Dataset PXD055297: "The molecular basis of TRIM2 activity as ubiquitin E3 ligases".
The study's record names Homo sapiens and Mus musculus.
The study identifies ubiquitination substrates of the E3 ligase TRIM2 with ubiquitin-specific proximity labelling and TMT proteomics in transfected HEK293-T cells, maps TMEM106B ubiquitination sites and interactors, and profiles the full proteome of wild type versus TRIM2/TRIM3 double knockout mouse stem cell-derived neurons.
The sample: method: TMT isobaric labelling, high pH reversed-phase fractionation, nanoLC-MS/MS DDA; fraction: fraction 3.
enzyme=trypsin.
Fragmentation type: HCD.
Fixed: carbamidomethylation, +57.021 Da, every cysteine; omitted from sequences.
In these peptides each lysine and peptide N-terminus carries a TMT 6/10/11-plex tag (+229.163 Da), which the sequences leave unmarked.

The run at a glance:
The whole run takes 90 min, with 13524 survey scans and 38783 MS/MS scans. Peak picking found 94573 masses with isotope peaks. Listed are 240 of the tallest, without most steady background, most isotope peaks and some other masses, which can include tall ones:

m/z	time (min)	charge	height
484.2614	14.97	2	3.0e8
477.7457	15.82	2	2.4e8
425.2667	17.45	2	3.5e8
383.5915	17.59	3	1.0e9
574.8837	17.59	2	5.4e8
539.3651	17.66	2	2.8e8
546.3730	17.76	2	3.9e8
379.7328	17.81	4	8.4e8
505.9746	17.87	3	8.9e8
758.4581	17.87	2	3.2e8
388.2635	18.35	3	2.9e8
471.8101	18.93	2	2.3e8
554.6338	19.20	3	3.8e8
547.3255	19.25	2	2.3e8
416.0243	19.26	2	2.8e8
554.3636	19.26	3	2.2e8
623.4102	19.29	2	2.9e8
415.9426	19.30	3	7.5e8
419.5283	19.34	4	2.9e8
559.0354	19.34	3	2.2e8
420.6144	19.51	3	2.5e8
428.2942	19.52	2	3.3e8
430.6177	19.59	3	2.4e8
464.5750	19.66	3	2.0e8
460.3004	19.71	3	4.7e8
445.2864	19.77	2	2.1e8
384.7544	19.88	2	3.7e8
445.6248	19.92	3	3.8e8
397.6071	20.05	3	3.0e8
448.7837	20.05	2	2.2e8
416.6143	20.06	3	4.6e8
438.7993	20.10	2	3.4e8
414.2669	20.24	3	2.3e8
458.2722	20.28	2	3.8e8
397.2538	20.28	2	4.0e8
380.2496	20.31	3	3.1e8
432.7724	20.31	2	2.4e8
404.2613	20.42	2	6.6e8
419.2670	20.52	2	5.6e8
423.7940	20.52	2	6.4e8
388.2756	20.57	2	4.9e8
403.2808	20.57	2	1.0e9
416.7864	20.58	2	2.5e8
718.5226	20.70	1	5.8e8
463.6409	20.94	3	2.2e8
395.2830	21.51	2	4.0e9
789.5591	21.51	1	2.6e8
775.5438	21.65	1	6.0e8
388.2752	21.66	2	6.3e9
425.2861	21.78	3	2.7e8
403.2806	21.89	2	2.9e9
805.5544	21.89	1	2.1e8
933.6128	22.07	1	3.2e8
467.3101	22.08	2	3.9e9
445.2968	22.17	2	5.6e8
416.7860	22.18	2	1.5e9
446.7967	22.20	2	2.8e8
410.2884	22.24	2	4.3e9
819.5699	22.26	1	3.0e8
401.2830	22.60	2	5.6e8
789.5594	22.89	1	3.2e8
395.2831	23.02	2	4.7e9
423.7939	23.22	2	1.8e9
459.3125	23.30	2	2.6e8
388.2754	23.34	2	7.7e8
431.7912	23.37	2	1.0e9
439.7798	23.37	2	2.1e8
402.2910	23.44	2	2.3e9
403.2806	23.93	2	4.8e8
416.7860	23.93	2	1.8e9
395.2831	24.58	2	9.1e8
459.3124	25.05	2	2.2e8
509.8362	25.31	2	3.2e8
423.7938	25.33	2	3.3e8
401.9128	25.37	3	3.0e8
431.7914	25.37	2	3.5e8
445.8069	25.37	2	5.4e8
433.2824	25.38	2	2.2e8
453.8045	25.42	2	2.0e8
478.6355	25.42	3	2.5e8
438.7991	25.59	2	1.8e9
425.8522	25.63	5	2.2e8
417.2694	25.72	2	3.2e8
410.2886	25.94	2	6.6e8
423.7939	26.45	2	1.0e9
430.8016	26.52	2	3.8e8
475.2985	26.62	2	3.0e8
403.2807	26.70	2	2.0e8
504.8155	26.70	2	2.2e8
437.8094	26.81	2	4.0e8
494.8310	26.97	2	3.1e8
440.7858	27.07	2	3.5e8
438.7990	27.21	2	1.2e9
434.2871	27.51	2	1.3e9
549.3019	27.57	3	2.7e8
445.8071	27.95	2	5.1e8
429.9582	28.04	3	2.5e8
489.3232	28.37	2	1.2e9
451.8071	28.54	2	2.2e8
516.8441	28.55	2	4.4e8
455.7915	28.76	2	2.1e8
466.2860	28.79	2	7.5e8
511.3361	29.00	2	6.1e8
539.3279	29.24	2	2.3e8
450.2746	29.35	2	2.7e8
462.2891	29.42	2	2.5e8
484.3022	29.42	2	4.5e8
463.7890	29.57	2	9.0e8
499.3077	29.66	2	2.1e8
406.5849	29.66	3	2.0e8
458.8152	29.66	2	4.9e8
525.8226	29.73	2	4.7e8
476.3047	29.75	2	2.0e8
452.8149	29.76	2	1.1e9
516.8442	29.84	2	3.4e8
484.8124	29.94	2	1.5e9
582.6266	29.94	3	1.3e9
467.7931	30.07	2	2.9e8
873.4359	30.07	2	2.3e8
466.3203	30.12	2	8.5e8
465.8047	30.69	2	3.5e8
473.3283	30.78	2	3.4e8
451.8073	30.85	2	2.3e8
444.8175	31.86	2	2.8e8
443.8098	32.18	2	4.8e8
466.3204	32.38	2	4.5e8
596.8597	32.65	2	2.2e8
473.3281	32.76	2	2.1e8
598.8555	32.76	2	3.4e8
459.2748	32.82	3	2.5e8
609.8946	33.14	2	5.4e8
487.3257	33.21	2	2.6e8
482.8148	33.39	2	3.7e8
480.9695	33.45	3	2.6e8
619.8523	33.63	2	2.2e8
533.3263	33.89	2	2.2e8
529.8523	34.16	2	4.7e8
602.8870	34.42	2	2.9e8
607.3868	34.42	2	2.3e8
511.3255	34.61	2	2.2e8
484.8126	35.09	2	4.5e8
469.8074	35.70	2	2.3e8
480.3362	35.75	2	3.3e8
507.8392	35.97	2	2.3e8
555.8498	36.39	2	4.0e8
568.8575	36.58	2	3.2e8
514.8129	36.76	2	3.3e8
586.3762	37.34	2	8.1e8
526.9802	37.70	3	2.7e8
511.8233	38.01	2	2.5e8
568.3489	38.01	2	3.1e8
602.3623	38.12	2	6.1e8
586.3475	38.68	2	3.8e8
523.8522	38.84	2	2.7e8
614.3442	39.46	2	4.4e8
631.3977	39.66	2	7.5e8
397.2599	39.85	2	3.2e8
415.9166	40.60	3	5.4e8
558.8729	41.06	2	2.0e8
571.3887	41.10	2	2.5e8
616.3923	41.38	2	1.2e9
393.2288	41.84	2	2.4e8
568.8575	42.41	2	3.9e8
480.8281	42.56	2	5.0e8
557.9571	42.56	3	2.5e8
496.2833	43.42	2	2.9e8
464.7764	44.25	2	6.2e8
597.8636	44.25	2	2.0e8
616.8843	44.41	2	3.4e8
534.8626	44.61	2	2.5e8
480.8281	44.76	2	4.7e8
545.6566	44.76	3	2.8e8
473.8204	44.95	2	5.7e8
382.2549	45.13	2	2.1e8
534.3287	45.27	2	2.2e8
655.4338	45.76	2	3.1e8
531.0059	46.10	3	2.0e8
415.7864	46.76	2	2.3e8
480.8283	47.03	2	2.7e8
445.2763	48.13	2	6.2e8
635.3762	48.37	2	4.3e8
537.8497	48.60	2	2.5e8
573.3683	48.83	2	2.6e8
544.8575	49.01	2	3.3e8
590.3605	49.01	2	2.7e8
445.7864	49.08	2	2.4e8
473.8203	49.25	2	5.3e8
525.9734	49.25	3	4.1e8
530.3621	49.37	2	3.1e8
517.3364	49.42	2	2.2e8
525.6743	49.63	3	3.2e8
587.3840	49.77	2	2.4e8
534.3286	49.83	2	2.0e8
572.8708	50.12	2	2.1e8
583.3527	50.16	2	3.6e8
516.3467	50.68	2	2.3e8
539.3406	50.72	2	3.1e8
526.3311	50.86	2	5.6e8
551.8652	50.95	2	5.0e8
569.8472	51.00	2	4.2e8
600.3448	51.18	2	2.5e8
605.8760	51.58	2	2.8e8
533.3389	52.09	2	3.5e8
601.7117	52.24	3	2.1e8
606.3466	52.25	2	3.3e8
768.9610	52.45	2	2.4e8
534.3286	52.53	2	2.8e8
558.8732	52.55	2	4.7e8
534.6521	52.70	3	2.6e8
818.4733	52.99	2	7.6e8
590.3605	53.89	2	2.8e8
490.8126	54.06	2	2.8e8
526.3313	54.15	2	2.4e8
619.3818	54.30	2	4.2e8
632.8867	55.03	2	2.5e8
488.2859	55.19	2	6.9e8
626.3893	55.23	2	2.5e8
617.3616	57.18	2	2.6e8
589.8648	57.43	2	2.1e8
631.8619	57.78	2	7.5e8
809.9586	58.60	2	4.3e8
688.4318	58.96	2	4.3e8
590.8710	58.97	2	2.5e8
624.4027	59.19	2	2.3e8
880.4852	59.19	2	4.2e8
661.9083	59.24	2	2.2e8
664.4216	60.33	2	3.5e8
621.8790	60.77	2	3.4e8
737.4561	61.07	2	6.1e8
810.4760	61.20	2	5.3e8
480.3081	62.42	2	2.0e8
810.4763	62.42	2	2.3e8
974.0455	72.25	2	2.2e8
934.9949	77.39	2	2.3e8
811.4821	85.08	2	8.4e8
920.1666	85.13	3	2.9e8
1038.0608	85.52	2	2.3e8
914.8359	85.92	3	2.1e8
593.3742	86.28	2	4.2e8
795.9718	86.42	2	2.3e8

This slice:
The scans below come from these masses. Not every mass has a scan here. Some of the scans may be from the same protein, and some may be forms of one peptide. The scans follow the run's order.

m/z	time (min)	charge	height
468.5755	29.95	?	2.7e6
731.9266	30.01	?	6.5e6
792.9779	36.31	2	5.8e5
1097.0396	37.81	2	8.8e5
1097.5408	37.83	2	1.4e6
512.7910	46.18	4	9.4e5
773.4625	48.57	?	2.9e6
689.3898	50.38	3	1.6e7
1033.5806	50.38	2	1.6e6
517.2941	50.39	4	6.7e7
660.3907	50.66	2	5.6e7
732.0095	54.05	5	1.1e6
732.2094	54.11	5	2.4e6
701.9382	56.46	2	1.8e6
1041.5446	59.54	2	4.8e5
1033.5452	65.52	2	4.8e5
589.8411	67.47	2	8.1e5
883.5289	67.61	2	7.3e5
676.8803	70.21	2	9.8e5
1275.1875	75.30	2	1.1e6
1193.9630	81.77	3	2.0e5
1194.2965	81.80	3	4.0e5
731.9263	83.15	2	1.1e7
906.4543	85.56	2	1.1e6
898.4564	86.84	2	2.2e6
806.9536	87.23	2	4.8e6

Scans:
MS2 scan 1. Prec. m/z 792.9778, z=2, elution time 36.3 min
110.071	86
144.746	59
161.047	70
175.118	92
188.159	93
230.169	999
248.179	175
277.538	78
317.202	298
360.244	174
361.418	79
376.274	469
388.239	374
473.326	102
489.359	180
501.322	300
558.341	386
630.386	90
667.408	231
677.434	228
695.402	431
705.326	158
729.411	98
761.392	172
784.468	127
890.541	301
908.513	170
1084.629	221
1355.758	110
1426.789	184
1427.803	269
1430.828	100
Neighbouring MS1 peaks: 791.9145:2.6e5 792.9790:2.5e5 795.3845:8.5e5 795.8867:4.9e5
Fragment assignments: tag ion at 230.17, y1 at 376.27, b5 at 695.40, b4 at 558.34, b2 at 388.24, y6 at 890.54, b3 at 501.32, b1 at 317.20, a5 at 667.41, y4 at 677.43, y8 at 1084.63, y2 at 489.36, a2 at 360.24, b7 at 908.51, p-NH3^2 at 784.47, a3 at 473.33, H immonium at 110.07
Best hit: SALGHVNSTIK (firm, 99%)

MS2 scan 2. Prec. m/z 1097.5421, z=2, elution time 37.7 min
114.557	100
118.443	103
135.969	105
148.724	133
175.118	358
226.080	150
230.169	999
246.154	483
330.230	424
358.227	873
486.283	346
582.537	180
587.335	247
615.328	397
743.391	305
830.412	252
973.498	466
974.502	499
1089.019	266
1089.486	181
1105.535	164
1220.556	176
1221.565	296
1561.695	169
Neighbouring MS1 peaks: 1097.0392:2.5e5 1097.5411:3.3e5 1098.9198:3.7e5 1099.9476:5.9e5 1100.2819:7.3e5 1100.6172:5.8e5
Fragment assignments: tag ion at 230.17, b1 at 358.23, y9 iso1 at 974.50, y2 at 246.15, y9 at 973.50, a1 at 330.23, b3 at 615.33, y1 at 175.12, b2 at 486.28, b4 at 743.39, b8 iso1 at 1221.57, b5 at 830.41, a3 at 587.34, b8 at 1220.56, y14-NH3 at 1561.70, b7 at 1105.54
Best hit: QQEQSFQDQNTLAAEAR selected as M+1 (firm, 99%)

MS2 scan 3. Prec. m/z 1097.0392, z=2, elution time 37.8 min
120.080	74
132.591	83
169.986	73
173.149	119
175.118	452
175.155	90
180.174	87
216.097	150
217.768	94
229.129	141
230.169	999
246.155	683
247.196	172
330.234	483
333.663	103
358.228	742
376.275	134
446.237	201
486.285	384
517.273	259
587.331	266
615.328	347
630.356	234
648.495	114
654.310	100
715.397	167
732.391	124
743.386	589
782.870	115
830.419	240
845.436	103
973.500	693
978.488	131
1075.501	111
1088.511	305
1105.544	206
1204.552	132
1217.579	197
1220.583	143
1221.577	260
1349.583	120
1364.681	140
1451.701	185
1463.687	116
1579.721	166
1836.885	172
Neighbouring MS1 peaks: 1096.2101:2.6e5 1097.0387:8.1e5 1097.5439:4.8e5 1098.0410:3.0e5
Fragment assignments: tag ion at 230.17, b1 at 358.23, y9 at 973.50, y2 at 246.16, b4 at 743.39, a1 at 330.23, y1 at 175.12, b2 at 486.29, b3 at 615.33, a3 at 587.33, y5 at 517.27, b5 at 830.42, y6 at 630.36, b7 at 1105.54, y4 at 446.24, int QS at 216.10, b8 at 1220.58, y2-NH3 at 229.13, y8 at 845.44, F immonium at 120.08
Best hit: QQEQSFQDQNTLAAEAR (firm, 99%)

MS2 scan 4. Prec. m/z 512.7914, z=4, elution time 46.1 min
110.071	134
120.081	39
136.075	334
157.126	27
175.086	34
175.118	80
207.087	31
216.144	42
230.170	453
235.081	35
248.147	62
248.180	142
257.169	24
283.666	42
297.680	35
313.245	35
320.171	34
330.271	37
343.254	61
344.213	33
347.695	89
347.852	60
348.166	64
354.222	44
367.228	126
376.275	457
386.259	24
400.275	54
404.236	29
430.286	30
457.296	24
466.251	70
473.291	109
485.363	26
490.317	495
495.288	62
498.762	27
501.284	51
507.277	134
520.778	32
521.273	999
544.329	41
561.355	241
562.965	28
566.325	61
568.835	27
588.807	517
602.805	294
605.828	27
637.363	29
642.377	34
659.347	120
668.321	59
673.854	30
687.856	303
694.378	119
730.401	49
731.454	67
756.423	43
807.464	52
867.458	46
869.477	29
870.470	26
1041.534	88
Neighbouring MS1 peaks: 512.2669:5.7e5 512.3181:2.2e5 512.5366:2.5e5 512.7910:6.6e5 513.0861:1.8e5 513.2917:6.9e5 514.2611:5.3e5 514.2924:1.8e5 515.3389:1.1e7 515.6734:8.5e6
Fragment assignments: b7^2 at 521.27, y2 at 490.32, y1 at 376.28, tag ion at 230.17, Y immonium at 136.08, b10^2 at 687.86, b8^2 at 602.81, y3 at 561.36, H immonium at 110.07, b1 at 367.23, b9^2 at 659.35, b4 at 694.38, y2-NH3 at 473.29, b4^2 at 347.70, b7 at 1041.53, y5 at 731.45, int ID(-18.01)H at 348.17, b2^2 at 248.15, b2 at 495.29, b3 at 566.33, b7^3 at 347.85, b5 at 807.46, b3^2 at 283.67, y3-NH3 at 544.33, int D(-18.01)H at 235.08, int D(-18.01)H-CO at 207.09, b5^2 at 404.24
Best hit: HQAQID(-18.01)HYLGLANK (good, 90%)

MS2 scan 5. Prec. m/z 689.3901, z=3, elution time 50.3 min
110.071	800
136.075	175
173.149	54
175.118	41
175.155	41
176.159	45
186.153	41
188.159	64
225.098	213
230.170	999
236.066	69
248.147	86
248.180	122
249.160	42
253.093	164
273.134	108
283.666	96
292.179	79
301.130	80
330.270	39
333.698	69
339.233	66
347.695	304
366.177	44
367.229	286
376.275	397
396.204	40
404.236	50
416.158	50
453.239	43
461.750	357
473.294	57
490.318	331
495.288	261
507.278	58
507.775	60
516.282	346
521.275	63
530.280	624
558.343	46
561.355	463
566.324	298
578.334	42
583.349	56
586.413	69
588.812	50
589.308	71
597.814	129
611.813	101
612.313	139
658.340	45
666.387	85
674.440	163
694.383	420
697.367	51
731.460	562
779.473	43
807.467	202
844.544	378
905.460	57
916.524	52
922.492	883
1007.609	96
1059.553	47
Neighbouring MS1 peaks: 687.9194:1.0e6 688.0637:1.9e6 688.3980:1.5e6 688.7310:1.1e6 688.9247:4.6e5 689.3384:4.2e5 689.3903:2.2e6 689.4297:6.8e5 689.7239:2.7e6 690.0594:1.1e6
Against scan 4, this peptide measures about 18.01 Da heavier. The peaks in common include that scan's b4, b4^2, b5, b5^2, y1, y2, y3 and y5. Shifted by that mass, divided by the ion's charge: that scan's b7 to 1059.55, b7^2 to 530.28, b8^2 to 611.81.
Fragment assignments: tag ion at 230.17, b6 at 922.49, H immonium at 110.07, b7^2 at 530.28, y5 at 731.46, y3 at 561.36, b4 at 694.38, y1 at 376.28, y6 at 844.54, b6^2 at 461.75, y2 at 490.32, b4^2 at 347.70, b3 at 566.32, b1 at 367.23, b2 at 495.29, int DH-CO at 225.10, b5 at 807.47, Y immonium at 136.08, int DH at 253.09, y4 at 674.44, b8^2 iso1 at 612.31, int HY-CO at 273.13, b8^2 at 611.81, y7 at 1007.61, b3^2 at 283.67, b2^2 at 248.15, a4 at 666.39, int HY at 301.13, a1 at 339.23, b7-H2O^2 at 521.28, b6-NH3 at 905.46, y2-NH3 at 473.29, b5^2 at 404.24, int DHY at 416.16, b7 at 1059.55, int IDH at 366.18, b6-NH3^2 at 453.24, a5 at 779.47
Best hit: HQAQIDHYLGLANK (firm, 99%)

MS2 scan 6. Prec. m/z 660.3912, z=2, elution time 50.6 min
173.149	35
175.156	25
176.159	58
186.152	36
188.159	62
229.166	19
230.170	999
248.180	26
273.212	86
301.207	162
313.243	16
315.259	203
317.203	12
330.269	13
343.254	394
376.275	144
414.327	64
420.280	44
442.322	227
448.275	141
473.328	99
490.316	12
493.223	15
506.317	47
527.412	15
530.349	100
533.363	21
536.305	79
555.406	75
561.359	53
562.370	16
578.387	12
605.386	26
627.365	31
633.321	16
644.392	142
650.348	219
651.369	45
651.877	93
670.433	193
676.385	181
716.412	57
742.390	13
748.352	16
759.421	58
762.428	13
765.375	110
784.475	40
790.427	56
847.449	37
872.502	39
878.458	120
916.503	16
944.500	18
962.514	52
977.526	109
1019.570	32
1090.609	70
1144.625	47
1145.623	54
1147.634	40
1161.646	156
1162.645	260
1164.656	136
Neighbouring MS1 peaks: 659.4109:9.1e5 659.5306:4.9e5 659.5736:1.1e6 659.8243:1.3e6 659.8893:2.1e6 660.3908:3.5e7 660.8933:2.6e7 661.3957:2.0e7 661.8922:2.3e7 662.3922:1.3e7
Fragment assignments: tag ion at 230.17, b4 at 676.39, b1 at 301.21, y1 at 376.28, y4 at 644.39, b2 at 448.28, y3 at 530.35, y2 at 473.33, p-NH3^2 at 651.88, a1 at 273.21, y5 at 759.42, b5 at 790.43, b3 at 561.36, a2 at 420.28, y6 at 872.50, b6 at 847.45, y7 at 1019.57, y4-NH3 at 627.37, a3 at 533.36, b7 at 944.50, a7 at 916.50, a5 at 762.43, y5-NH3 at 742.39
Best hit: AFLDNGPK (firm, 99%)

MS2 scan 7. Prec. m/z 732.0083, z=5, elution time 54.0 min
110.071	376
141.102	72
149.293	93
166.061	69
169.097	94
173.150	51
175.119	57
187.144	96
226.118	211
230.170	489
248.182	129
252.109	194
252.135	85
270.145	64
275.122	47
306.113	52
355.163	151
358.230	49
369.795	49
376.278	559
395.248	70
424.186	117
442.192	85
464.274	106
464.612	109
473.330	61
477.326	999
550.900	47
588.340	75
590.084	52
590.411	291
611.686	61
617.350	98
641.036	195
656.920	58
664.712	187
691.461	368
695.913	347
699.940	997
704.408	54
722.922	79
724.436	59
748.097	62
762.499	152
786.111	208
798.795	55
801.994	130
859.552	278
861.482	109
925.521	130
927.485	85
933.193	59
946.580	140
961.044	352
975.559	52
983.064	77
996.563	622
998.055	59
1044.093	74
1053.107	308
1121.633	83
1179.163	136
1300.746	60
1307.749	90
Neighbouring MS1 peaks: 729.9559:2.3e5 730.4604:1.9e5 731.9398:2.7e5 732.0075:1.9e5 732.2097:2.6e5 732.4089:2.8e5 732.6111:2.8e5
Fragment assignments: y2 at 477.33, b12^2 at 996.56, y1 at 376.28, tag ion at 230.17, H immonium at 110.07, y4 at 691.46, b11^2 at 961.04, b6^2 at 695.91, b13^2 at 1053.11, y3 at 590.41, y6 at 859.55, int PQ at 226.12, b15^3 at 786.11, b11^3 at 641.04, int HN at 252.11, b12^3 at 664.71, y5 at 762.50, int PQE at 355.16, y7 at 946.58, b8^2 at 801.99, b10^2 at 925.52, b6^3 iso1 at 464.61, b6^3 at 464.27, b10^3 at 617.35, int PA at 169.10, int PAT-H2O at 252.14, b14^2 at 1121.63, b9^3 at 588.34, b13-H2O^2 at 1044.09, int PA-CO at 141.10, b3^2 at 395.25, int PAT at 270.15, b14^3 at 748.10, y10 at 1300.75
Best hit: SKDKEDLVCSAALHNPQESPATLTK (firm, 99%)

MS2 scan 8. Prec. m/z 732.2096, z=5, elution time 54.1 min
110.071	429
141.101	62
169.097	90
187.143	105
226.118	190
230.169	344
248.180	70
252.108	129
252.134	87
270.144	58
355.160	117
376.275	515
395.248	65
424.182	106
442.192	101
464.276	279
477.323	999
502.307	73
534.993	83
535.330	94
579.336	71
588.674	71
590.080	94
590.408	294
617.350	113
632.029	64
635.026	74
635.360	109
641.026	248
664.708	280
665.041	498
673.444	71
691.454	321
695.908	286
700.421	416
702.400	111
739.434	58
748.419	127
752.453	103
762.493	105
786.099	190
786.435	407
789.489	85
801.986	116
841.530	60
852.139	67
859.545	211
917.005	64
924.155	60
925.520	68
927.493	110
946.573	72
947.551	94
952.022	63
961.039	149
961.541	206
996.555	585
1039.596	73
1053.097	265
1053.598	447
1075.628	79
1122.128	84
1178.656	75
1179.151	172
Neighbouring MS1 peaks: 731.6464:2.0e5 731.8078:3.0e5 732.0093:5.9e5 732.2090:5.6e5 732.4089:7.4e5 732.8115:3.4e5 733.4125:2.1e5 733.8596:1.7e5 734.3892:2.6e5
Fragment assignments: y2 at 477.32, b12^2 at 996.56, y1 at 376.28, b12^3 iso1 at 665.04, b13^2 iso1 at 1053.60, H immonium at 110.07, b15^3 iso1 at 786.44, tag ion at 230.17, y4 at 691.45, y3 at 590.41, b6^2 at 695.91, b12^3 at 664.71, b6^3 at 464.28, b13^2 at 1053.10, b11^3 at 641.03, y6 at 859.55, b11^2 iso1 at 961.54, b15^3 at 786.10, int PQ at 226.12, b15^2 iso1 at 1179.15, b11^2 at 961.04, int HN at 252.11, int PQE at 355.16, b8^2 at 801.99, b10^3 at 617.35, b13^3 at 702.40, y5 at 762.49, b7^2 at 752.45, int PQES at 442.19, b8^3 iso1 at 535.33, int PA at 169.10, int PAT-H2O at 252.13, b3 at 789.49, b8^3 at 534.99, y8 at 1075.63, b15^2 at 1178.66, y7 at 946.57, y4-H2O at 673.44, b10^2 at 925.52, b3^2 at 395.25, b10-NH3^2 at 917.01, b11-H2O^2 at 952.02, int PA-CO at 141.10, y6-H2O at 841.53, int PAT at 270.14
Best hit: SKDKEDLVCSAALHNPQESPATLTK selected as M+1 (firm, 98%)

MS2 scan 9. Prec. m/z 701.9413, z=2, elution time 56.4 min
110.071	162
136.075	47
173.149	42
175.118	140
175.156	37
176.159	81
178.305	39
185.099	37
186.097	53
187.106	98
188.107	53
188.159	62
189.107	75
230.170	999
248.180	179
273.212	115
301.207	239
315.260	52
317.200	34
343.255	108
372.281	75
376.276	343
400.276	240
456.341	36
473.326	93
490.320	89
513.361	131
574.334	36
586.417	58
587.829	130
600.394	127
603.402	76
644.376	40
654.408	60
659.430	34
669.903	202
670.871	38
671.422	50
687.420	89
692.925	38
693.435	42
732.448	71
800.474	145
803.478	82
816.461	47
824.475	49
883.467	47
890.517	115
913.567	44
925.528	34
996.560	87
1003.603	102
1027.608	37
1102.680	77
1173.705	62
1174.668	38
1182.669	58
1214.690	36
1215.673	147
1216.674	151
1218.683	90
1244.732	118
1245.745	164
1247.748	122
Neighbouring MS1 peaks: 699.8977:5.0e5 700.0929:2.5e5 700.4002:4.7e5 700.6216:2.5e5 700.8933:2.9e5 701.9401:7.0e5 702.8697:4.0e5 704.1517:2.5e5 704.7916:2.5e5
Fragment assignments: tag ion at 230.17, y1 at 376.28, b2 at 400.28, b1 at 301.21, b6 at 800.47, b3 at 513.36, b4 at 600.39, y6 at 890.52, a1 at 273.21, y7 at 1003.60, y2 at 490.32, y5 at 803.48, y8 at 1102.68, y3 at 603.40, a2 at 372.28, y4 at 732.45, b5 at 671.42, b7 at 913.57, p-H2O^2 at 692.93, b8 at 1027.61
Best hit: AVLSAELNK (good, 90%)

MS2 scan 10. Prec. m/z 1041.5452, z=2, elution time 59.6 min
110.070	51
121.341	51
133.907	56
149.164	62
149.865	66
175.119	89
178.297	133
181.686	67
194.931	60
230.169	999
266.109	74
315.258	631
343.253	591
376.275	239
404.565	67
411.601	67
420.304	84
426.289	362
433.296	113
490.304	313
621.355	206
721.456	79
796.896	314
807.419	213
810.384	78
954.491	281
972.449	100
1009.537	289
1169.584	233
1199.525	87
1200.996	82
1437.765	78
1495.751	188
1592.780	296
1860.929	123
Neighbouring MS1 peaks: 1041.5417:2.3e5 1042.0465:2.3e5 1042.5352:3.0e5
Fragment assignments: tag ion at 230.17, a1 at 315.26, b1 at 343.25, b2-CH4SO at 426.29, y13^2 at 796.90, b12 at 1592.78, p-CH4SO^2 at 1009.54, y7 at 954.49, y1 at 376.28, y9 at 1169.58, y6 at 807.42, y4 at 621.36, y12 at 1495.75, y2 at 433.30
Best hit: IM(+15.99)PPTQSQFGEMGGK (firm, 99%)

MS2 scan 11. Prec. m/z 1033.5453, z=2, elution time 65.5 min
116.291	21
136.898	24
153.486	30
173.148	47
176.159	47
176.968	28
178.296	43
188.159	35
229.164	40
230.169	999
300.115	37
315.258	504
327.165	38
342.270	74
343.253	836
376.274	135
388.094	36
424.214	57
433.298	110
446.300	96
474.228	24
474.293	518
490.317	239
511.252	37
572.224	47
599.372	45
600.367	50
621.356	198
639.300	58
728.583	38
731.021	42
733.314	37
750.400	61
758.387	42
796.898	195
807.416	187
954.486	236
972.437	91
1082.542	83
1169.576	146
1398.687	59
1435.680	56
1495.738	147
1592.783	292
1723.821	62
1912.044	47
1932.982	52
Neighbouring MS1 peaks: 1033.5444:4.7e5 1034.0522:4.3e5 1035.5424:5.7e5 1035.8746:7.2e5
Relative to scan 10, the neutral mass is about 16.00 Da lighter. Shared peaks include that scan's y1, y2, y4, y6, y7, y9, y12 and y13^2.
Fragment assignments: tag ion at 230.17, b1 at 343.25, b2 at 474.29, a1 at 315.26, y13 at 1592.78, y3 at 490.32, y7 at 954.49, y4 at 621.36, y13^2 at 796.90, y6 at 807.42, y12 at 1495.74, y9 at 1169.58, y1 at 376.27, y2 at 433.30, a2 at 446.30, y8 at 1082.54, y14 at 1723.82, y5 at 750.40, y11 at 1398.69, int PPTQ at 424.21, int PTQ at 327.17, int PPTQS at 511.25
Best hit: IMPPTQSQFGEMGGK (firm, 99%)

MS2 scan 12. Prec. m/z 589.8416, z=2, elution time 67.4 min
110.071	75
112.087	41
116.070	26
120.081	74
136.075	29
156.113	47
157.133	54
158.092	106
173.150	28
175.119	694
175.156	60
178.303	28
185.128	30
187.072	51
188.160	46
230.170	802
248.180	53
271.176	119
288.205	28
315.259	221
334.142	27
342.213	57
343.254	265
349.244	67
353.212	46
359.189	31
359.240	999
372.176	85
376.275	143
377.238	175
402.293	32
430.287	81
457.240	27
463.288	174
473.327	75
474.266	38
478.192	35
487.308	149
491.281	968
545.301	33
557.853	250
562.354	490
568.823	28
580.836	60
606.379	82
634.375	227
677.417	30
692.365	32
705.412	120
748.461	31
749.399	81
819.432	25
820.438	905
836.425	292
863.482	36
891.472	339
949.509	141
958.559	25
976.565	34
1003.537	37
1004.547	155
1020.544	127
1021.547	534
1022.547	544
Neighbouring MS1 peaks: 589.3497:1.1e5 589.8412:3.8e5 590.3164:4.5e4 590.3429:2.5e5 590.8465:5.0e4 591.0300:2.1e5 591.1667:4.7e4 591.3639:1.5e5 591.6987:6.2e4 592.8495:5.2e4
Fragment assignments: y3 at 359.24, b6 at 820.44, tag ion at 230.17, y1 at 175.12, b7 at 891.47, y8 at 836.43, b1 at 343.25, b4 at 634.38, a1 at 315.26, b3 at 487.31, b5 at 705.41, y2-NH3 at 271.18, y1-NH3 at 158.09, a4 at 606.38, b2 at 430.29, y7 at 749.40, F immonium at 120.08, p-H2O^2 at 580.84, y3-NH3 at 342.21, int AL-CO at 157.13, int AD at 187.07, R-NH3 immonium at 112.09, y4 at 474.27, a7 at 863.48, y5 at 545.30, a2 at 402.29, y6 at 692.37, int AL at 185.13, a5 at 677.42, y2 at 288.21, y4-NH3 at 457.24, int FAD at 334.14
Best hit: LSGFADALR (firm, 99%)

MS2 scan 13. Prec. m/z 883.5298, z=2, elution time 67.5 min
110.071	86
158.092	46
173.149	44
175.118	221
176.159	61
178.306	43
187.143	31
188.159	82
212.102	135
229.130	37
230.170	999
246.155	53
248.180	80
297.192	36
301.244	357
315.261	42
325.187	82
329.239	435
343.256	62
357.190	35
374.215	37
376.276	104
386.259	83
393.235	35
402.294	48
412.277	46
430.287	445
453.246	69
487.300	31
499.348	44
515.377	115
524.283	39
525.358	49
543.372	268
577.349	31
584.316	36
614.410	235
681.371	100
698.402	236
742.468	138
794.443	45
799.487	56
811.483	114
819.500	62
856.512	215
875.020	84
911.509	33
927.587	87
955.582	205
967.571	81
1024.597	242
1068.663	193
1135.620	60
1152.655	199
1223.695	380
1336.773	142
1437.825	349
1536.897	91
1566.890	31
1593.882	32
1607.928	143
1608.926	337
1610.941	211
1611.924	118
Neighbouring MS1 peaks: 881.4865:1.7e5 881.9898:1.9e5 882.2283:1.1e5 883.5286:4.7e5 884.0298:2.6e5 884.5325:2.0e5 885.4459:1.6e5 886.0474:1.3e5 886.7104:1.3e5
Fragment assignments: no assignments
Best hit: no peptide assigned

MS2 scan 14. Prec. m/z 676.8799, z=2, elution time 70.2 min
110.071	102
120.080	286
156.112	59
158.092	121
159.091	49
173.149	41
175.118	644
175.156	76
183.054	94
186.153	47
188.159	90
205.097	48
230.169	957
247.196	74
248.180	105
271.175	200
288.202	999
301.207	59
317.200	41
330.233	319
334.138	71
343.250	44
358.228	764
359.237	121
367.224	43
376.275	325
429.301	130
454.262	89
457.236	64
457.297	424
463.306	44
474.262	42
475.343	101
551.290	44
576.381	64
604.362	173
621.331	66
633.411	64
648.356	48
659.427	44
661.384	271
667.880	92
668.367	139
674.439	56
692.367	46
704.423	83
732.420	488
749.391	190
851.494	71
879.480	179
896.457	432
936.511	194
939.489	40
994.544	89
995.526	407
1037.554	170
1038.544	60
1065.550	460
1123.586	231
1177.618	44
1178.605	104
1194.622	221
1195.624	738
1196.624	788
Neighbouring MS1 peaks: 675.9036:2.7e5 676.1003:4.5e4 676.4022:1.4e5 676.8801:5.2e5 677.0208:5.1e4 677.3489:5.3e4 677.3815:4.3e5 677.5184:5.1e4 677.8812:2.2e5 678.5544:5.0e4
Fragment assignments: y2 at 288.20, tag ion at 230.17, b1 at 358.23, y1 at 175.12, b5 at 732.42, b8 at 1065.55, y8 at 896.46, b2 at 457.30, y9 at 995.53, a1 at 330.23, F immonium at 120.08, b4 at 661.38, y2-NH3 at 271.18, b7 at 936.51, y7 at 749.39, b6 at 879.48, b3 at 604.36, a8 at 1037.55, p-NH3^2 at 668.37, a2 at 429.30, y1-NH3 at 158.09, a5 at 704.42, int FGE at 334.14, a6 at 851.49, y5 at 621.33, y4-NH3 at 457.24, int FG at 205.10, y6 at 692.37, y4 at 474.26
Best hit: QVFGAFGEIR (firm, 99%)

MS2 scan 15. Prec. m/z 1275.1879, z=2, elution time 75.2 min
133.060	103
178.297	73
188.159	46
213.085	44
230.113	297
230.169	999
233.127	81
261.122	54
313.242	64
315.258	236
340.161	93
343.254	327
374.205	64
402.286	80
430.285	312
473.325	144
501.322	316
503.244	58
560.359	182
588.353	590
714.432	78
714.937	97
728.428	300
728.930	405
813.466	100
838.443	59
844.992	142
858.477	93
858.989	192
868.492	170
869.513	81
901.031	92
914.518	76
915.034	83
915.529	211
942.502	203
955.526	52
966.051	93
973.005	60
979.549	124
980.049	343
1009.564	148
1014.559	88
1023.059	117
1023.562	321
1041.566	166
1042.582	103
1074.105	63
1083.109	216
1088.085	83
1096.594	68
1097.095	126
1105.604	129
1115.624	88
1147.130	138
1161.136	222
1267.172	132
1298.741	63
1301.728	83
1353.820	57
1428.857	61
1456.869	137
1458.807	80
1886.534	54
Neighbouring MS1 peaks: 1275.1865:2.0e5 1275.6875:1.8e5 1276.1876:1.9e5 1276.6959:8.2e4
Fragment assignments: tag ion at 230.17, b4 at 588.35, b10^2 iso1 at 728.93, b1 at 343.25, b8-H2O at 1023.56, b3 at 501.32, b2 at 430.29, b10^2 at 728.43, y2 at 230.11, a1 at 315.26, b7 at 942.50, a4 at 560.36, b8 at 1041.57, a3 at 473.33, b16^2 iso1 at 1097.10, b14^2 at 979.55, b15^2 at 1023.06, y1 at 133.06, b6 at 813.47, b12^2 at 858.48, y3-H2O at 340.16, b15-NH3^2 at 1014.56, b16-NH3^2 at 1088.09, b13^2 at 915.03, int PY-CO at 233.13, a2 at 402.29, b16^2 at 1096.59, int PYL at 374.21, y15-NH3^2 at 973.01, int PYLE at 503.24, int PY at 261.12, y2-NH3 at 213.09
Best hit: LSASPQEVGKPYLESFQPN (firm, 99%)

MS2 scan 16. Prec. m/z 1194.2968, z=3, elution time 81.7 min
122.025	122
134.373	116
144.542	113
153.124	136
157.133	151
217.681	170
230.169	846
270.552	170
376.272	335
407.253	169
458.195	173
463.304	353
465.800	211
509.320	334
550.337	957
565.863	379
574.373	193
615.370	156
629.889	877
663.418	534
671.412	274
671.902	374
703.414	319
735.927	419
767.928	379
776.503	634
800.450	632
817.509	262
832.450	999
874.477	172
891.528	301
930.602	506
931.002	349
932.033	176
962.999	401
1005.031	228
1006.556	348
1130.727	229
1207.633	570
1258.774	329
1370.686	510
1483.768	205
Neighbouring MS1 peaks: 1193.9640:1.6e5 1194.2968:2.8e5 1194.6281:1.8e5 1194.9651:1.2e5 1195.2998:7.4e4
Fragment assignments: b10^2 at 832.45, y3 at 550.34, b7^2 at 629.89, tag ion at 230.17, y5 at 776.50, y9 at 1207.63, y4 at 663.42, y10 at 1370.69, b4 at 930.60, b12^2 at 963.00, b6^2 at 565.86, b9^2 at 767.93, y2 at 463.30, y7 at 1006.56, y1 at 376.27, b5^2 at 509.32, b7 at 1258.77, b8^2 at 703.41, y6 at 891.53, b3 at 817.51, b6 at 1130.73, b13-NH3^2 at 1005.03, b4^2 at 465.80, y11 at 1483.77
Best hit: KETISLQM(+15.99)EEFNTAIYSNDDLLSSK selected as M+1 (firm, 99%)

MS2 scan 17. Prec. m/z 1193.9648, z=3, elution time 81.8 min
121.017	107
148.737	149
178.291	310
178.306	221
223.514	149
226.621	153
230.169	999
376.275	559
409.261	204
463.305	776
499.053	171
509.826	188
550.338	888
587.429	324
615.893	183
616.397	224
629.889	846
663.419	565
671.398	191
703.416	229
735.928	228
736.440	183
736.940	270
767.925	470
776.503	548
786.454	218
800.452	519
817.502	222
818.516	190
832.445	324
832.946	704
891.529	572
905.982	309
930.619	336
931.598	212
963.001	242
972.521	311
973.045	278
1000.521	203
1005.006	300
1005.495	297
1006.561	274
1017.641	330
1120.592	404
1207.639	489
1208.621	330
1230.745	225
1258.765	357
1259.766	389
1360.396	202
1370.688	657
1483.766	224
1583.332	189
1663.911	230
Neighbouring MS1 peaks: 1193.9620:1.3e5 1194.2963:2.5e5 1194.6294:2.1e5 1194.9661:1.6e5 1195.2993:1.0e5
Fragment assignments: tag ion at 230.17, y3 at 550.34, b7^2 at 629.89, y2 at 463.31, y10 at 1370.69, y6 at 891.53, y4 at 663.42, y1 at 376.28, y5 at 776.50, y9 at 1207.64, b9^2 at 767.93, y8 at 1120.59, b7 iso1 at 1259.77, b7 at 1258.77, b4 at 930.62, b5 at 1017.64, b1 at 587.43, b10^2 at 832.45, b11^2 at 905.98, b13-NH3^2 at 1005.01, y7 at 1006.56, b12^2 at 963.00, b10 at 1663.91, b8^2 at 703.42, y11 at 1483.77, b3 at 817.50, b3^2 at 409.26
Best hit: KETISLQM(+15.99)EEFNTAIYSNDDLLSSK (firm, 99%)

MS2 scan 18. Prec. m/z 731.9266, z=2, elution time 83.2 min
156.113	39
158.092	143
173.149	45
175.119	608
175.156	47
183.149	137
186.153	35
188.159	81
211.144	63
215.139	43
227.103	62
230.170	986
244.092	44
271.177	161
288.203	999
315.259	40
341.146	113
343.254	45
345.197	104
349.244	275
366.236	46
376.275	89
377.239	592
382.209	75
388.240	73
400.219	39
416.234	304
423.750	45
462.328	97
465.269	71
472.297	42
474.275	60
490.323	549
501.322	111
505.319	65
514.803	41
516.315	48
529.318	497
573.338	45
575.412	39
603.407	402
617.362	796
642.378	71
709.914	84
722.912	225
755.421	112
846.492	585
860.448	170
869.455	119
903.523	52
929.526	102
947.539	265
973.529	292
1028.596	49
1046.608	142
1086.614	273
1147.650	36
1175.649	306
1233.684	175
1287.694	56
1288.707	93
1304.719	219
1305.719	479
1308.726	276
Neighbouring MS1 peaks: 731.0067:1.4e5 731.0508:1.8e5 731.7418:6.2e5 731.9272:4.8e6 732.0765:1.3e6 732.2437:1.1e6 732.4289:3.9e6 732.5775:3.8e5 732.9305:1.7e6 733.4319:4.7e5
Fragment assignments: y2 at 288.20, tag ion at 230.17, y5 at 617.36, y1 at 175.12, b1 at 377.24, b5 at 846.49, b2 at 490.32, b3 at 603.41, b8 at 1175.65, y8 at 973.53, a1 at 349.24, y9 at 1086.61, b6 at 947.54, y7 at 860.45, y2-NH3 at 271.18, y1-NH3 at 158.09, b7 at 1046.61, b6-H2O at 929.53, a2 at 462.33, b7-H2O at 1028.60, y4 at 516.32, int QD at 244.09, y3-NH3 at 400.22, a3 at 575.41, a8 at 1147.65
Best hit: FLLQDTVELR (firm, 99%)

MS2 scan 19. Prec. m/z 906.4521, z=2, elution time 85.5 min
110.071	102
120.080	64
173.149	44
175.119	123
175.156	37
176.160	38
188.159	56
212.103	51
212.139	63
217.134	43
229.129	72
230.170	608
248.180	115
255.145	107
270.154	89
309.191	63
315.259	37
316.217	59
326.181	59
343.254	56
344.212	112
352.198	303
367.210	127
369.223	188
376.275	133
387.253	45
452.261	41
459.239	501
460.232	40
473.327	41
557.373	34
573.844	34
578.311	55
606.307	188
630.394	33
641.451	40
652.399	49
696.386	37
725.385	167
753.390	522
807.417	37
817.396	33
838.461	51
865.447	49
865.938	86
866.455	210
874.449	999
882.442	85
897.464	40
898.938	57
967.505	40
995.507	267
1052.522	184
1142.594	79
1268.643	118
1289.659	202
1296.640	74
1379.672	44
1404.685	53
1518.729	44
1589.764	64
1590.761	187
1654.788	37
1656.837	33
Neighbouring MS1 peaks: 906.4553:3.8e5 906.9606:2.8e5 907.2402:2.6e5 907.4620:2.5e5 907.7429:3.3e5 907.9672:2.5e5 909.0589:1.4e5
Fragment assignments: p-CH4SO^2 at 874.45, tag ion at 230.17, b2 at 459.24, y3-NH3 at 352.20, b6 at 995.51, b5 at 866.46, y11-CH4SO at 1289.66, b3 at 606.31, y3 at 369.22, b7 at 1052.52, y1 at 175.12, a9 at 1268.64, b1 at 344.21, y2-NH3 at 255.15, y8-CH4SO at 882.44, y10-CH4SO at 1142.59, b9 at 1296.64, F immonium at 120.08, a1 at 316.22, a3 at 578.31, y12-CH4SO at 1404.69, a5 at 838.46, b10-CH4SO at 1379.67, y4-CH4SO at 452.26, a6 at 967.51, y6-CH4SO at 696.39, y7 at 817.40
Best hit: NDFFLEGPFM(+15.99)PPR (firm, 99%)

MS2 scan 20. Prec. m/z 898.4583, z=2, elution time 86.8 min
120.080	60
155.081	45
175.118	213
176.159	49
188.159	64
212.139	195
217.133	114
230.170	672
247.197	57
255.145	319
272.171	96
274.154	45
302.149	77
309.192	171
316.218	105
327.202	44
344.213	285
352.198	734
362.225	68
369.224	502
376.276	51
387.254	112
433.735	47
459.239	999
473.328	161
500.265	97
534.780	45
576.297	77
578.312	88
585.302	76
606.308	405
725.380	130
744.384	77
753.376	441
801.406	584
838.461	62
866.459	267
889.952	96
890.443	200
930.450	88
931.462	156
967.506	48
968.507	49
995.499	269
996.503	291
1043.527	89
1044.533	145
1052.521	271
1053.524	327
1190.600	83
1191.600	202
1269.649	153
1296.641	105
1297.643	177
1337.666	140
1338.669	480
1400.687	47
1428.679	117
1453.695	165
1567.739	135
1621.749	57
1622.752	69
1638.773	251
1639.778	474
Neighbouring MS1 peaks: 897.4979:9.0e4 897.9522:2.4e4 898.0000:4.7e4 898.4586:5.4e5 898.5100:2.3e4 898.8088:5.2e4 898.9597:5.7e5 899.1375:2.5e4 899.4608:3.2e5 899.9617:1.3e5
Compared with scan 19, the neutral mass is about 15.99 Da lighter. Recurring here: that scan's b2, b3, b5, b6, b7, b9, y1 and y3. Shifted by that mass: that scan's y7 to 801.41.
Fragment assignments: b2 at 459.24, y3-NH3 at 352.20, tag ion at 230.17, y7 at 801.41, y3 at 369.22, b4 at 753.38, b3 at 606.31, b7 iso1 at 1053.52, y2-NH3 at 255.15, b6 iso1 at 996.50, b1 at 344.21, b7 at 1052.52, b6 at 995.50, b5 at 866.46, y1 at 175.12, y11 at 1337.67, a4 at 725.38, a1 at 316.22, b9 at 1296.64, y4 at 500.27, y2 at 272.17, y9 at 1043.53, y8 at 930.45, a3 at 578.31, y10 at 1190.60, int GPF at 302.15, y6 at 744.38, a5 at 838.46, F immonium at 120.08, a6 iso1 at 968.51, a6 at 967.51, int GP at 155.08
Best hit: NDFFLEGPFMPPR (firm, 99%)

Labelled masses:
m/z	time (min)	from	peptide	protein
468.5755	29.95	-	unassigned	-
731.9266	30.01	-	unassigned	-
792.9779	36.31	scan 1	SALGHVNSTIK	Rtn4
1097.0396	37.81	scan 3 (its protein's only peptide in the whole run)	QQEQSFQDQNTLAAEAR	Tsen34 (rests on one peptide)
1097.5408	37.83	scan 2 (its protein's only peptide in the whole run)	QQEQSFQDQNTLAAEAR selected as M+1	Tsen34 (rests on one peptide)
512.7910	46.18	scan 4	HQAQID(-18.01)HYLGLANK	Rtn4
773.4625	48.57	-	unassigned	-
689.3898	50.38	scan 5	HQAQIDHYLGLANK	Rtn4
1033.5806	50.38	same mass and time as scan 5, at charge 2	HQAQIDHYLGLANK	Rtn4
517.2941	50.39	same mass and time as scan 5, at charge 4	HQAQIDHYLGLANK	Rtn4
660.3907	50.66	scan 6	AFLDNGPK	Eif4g2
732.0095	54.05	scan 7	SKDKEDLVCSAALHNPQESPATLTK	Rtn4
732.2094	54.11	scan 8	SKDKEDLVCSAALHNPQESPATLTK selected as M+1	Rtn4
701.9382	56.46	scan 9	AVLSAELNK	Rtn4
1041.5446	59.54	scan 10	IM(+15.99)PPTQSQFGEMGGK	Eif4g2
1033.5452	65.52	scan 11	IMPPTQSQFGEMGGK	Eif4g2
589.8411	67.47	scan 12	LSGFADALR	Akap17a
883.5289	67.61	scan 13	unassigned	-
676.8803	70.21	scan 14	QVFGAFGEIR	Akap17a
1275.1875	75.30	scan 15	LSASPQEVGKPYLESFQPN	Rtn4
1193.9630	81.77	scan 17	KETISLQM(+15.99)EEFNTAIYSNDDLLSSK	Rtn4
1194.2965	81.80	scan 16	KETISLQM(+15.99)EEFNTAIYSNDDLLSSK selected as M+1	Rtn4
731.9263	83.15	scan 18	FLLQDTVELR	Eif4g2
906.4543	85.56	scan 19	NDFFLEGPFM(+15.99)PPR	a variant or close relative of Eif4g2
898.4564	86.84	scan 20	NDFFLEGPFMPPR	a variant or close relative of Eif4g2
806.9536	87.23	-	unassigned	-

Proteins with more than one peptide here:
- Scans 1, 4, 5, 7, 8, 9, 15, 16 and 17: 6 peptides of Reticulon-4 (Rtn4, Q99P72). These scans cover residues 311-335, 765-783, 801-825, 964-972, 1064-1074 and 1128-1141 of its 1162 residues.
- Scans 6, 10, 11, 18, 19 and 20: 4 peptides of Eukaryotic translation initiation factor 4 gamma 2 (Eif4g2, Q62448) or of its close relatives.
- Scans 12 and 14: 2 peptides of A-kinase anchoring protein 17A (Akap17a, A0AAA9WW07). These scans cover residues 105-113 and 232-241 of its 717 residues.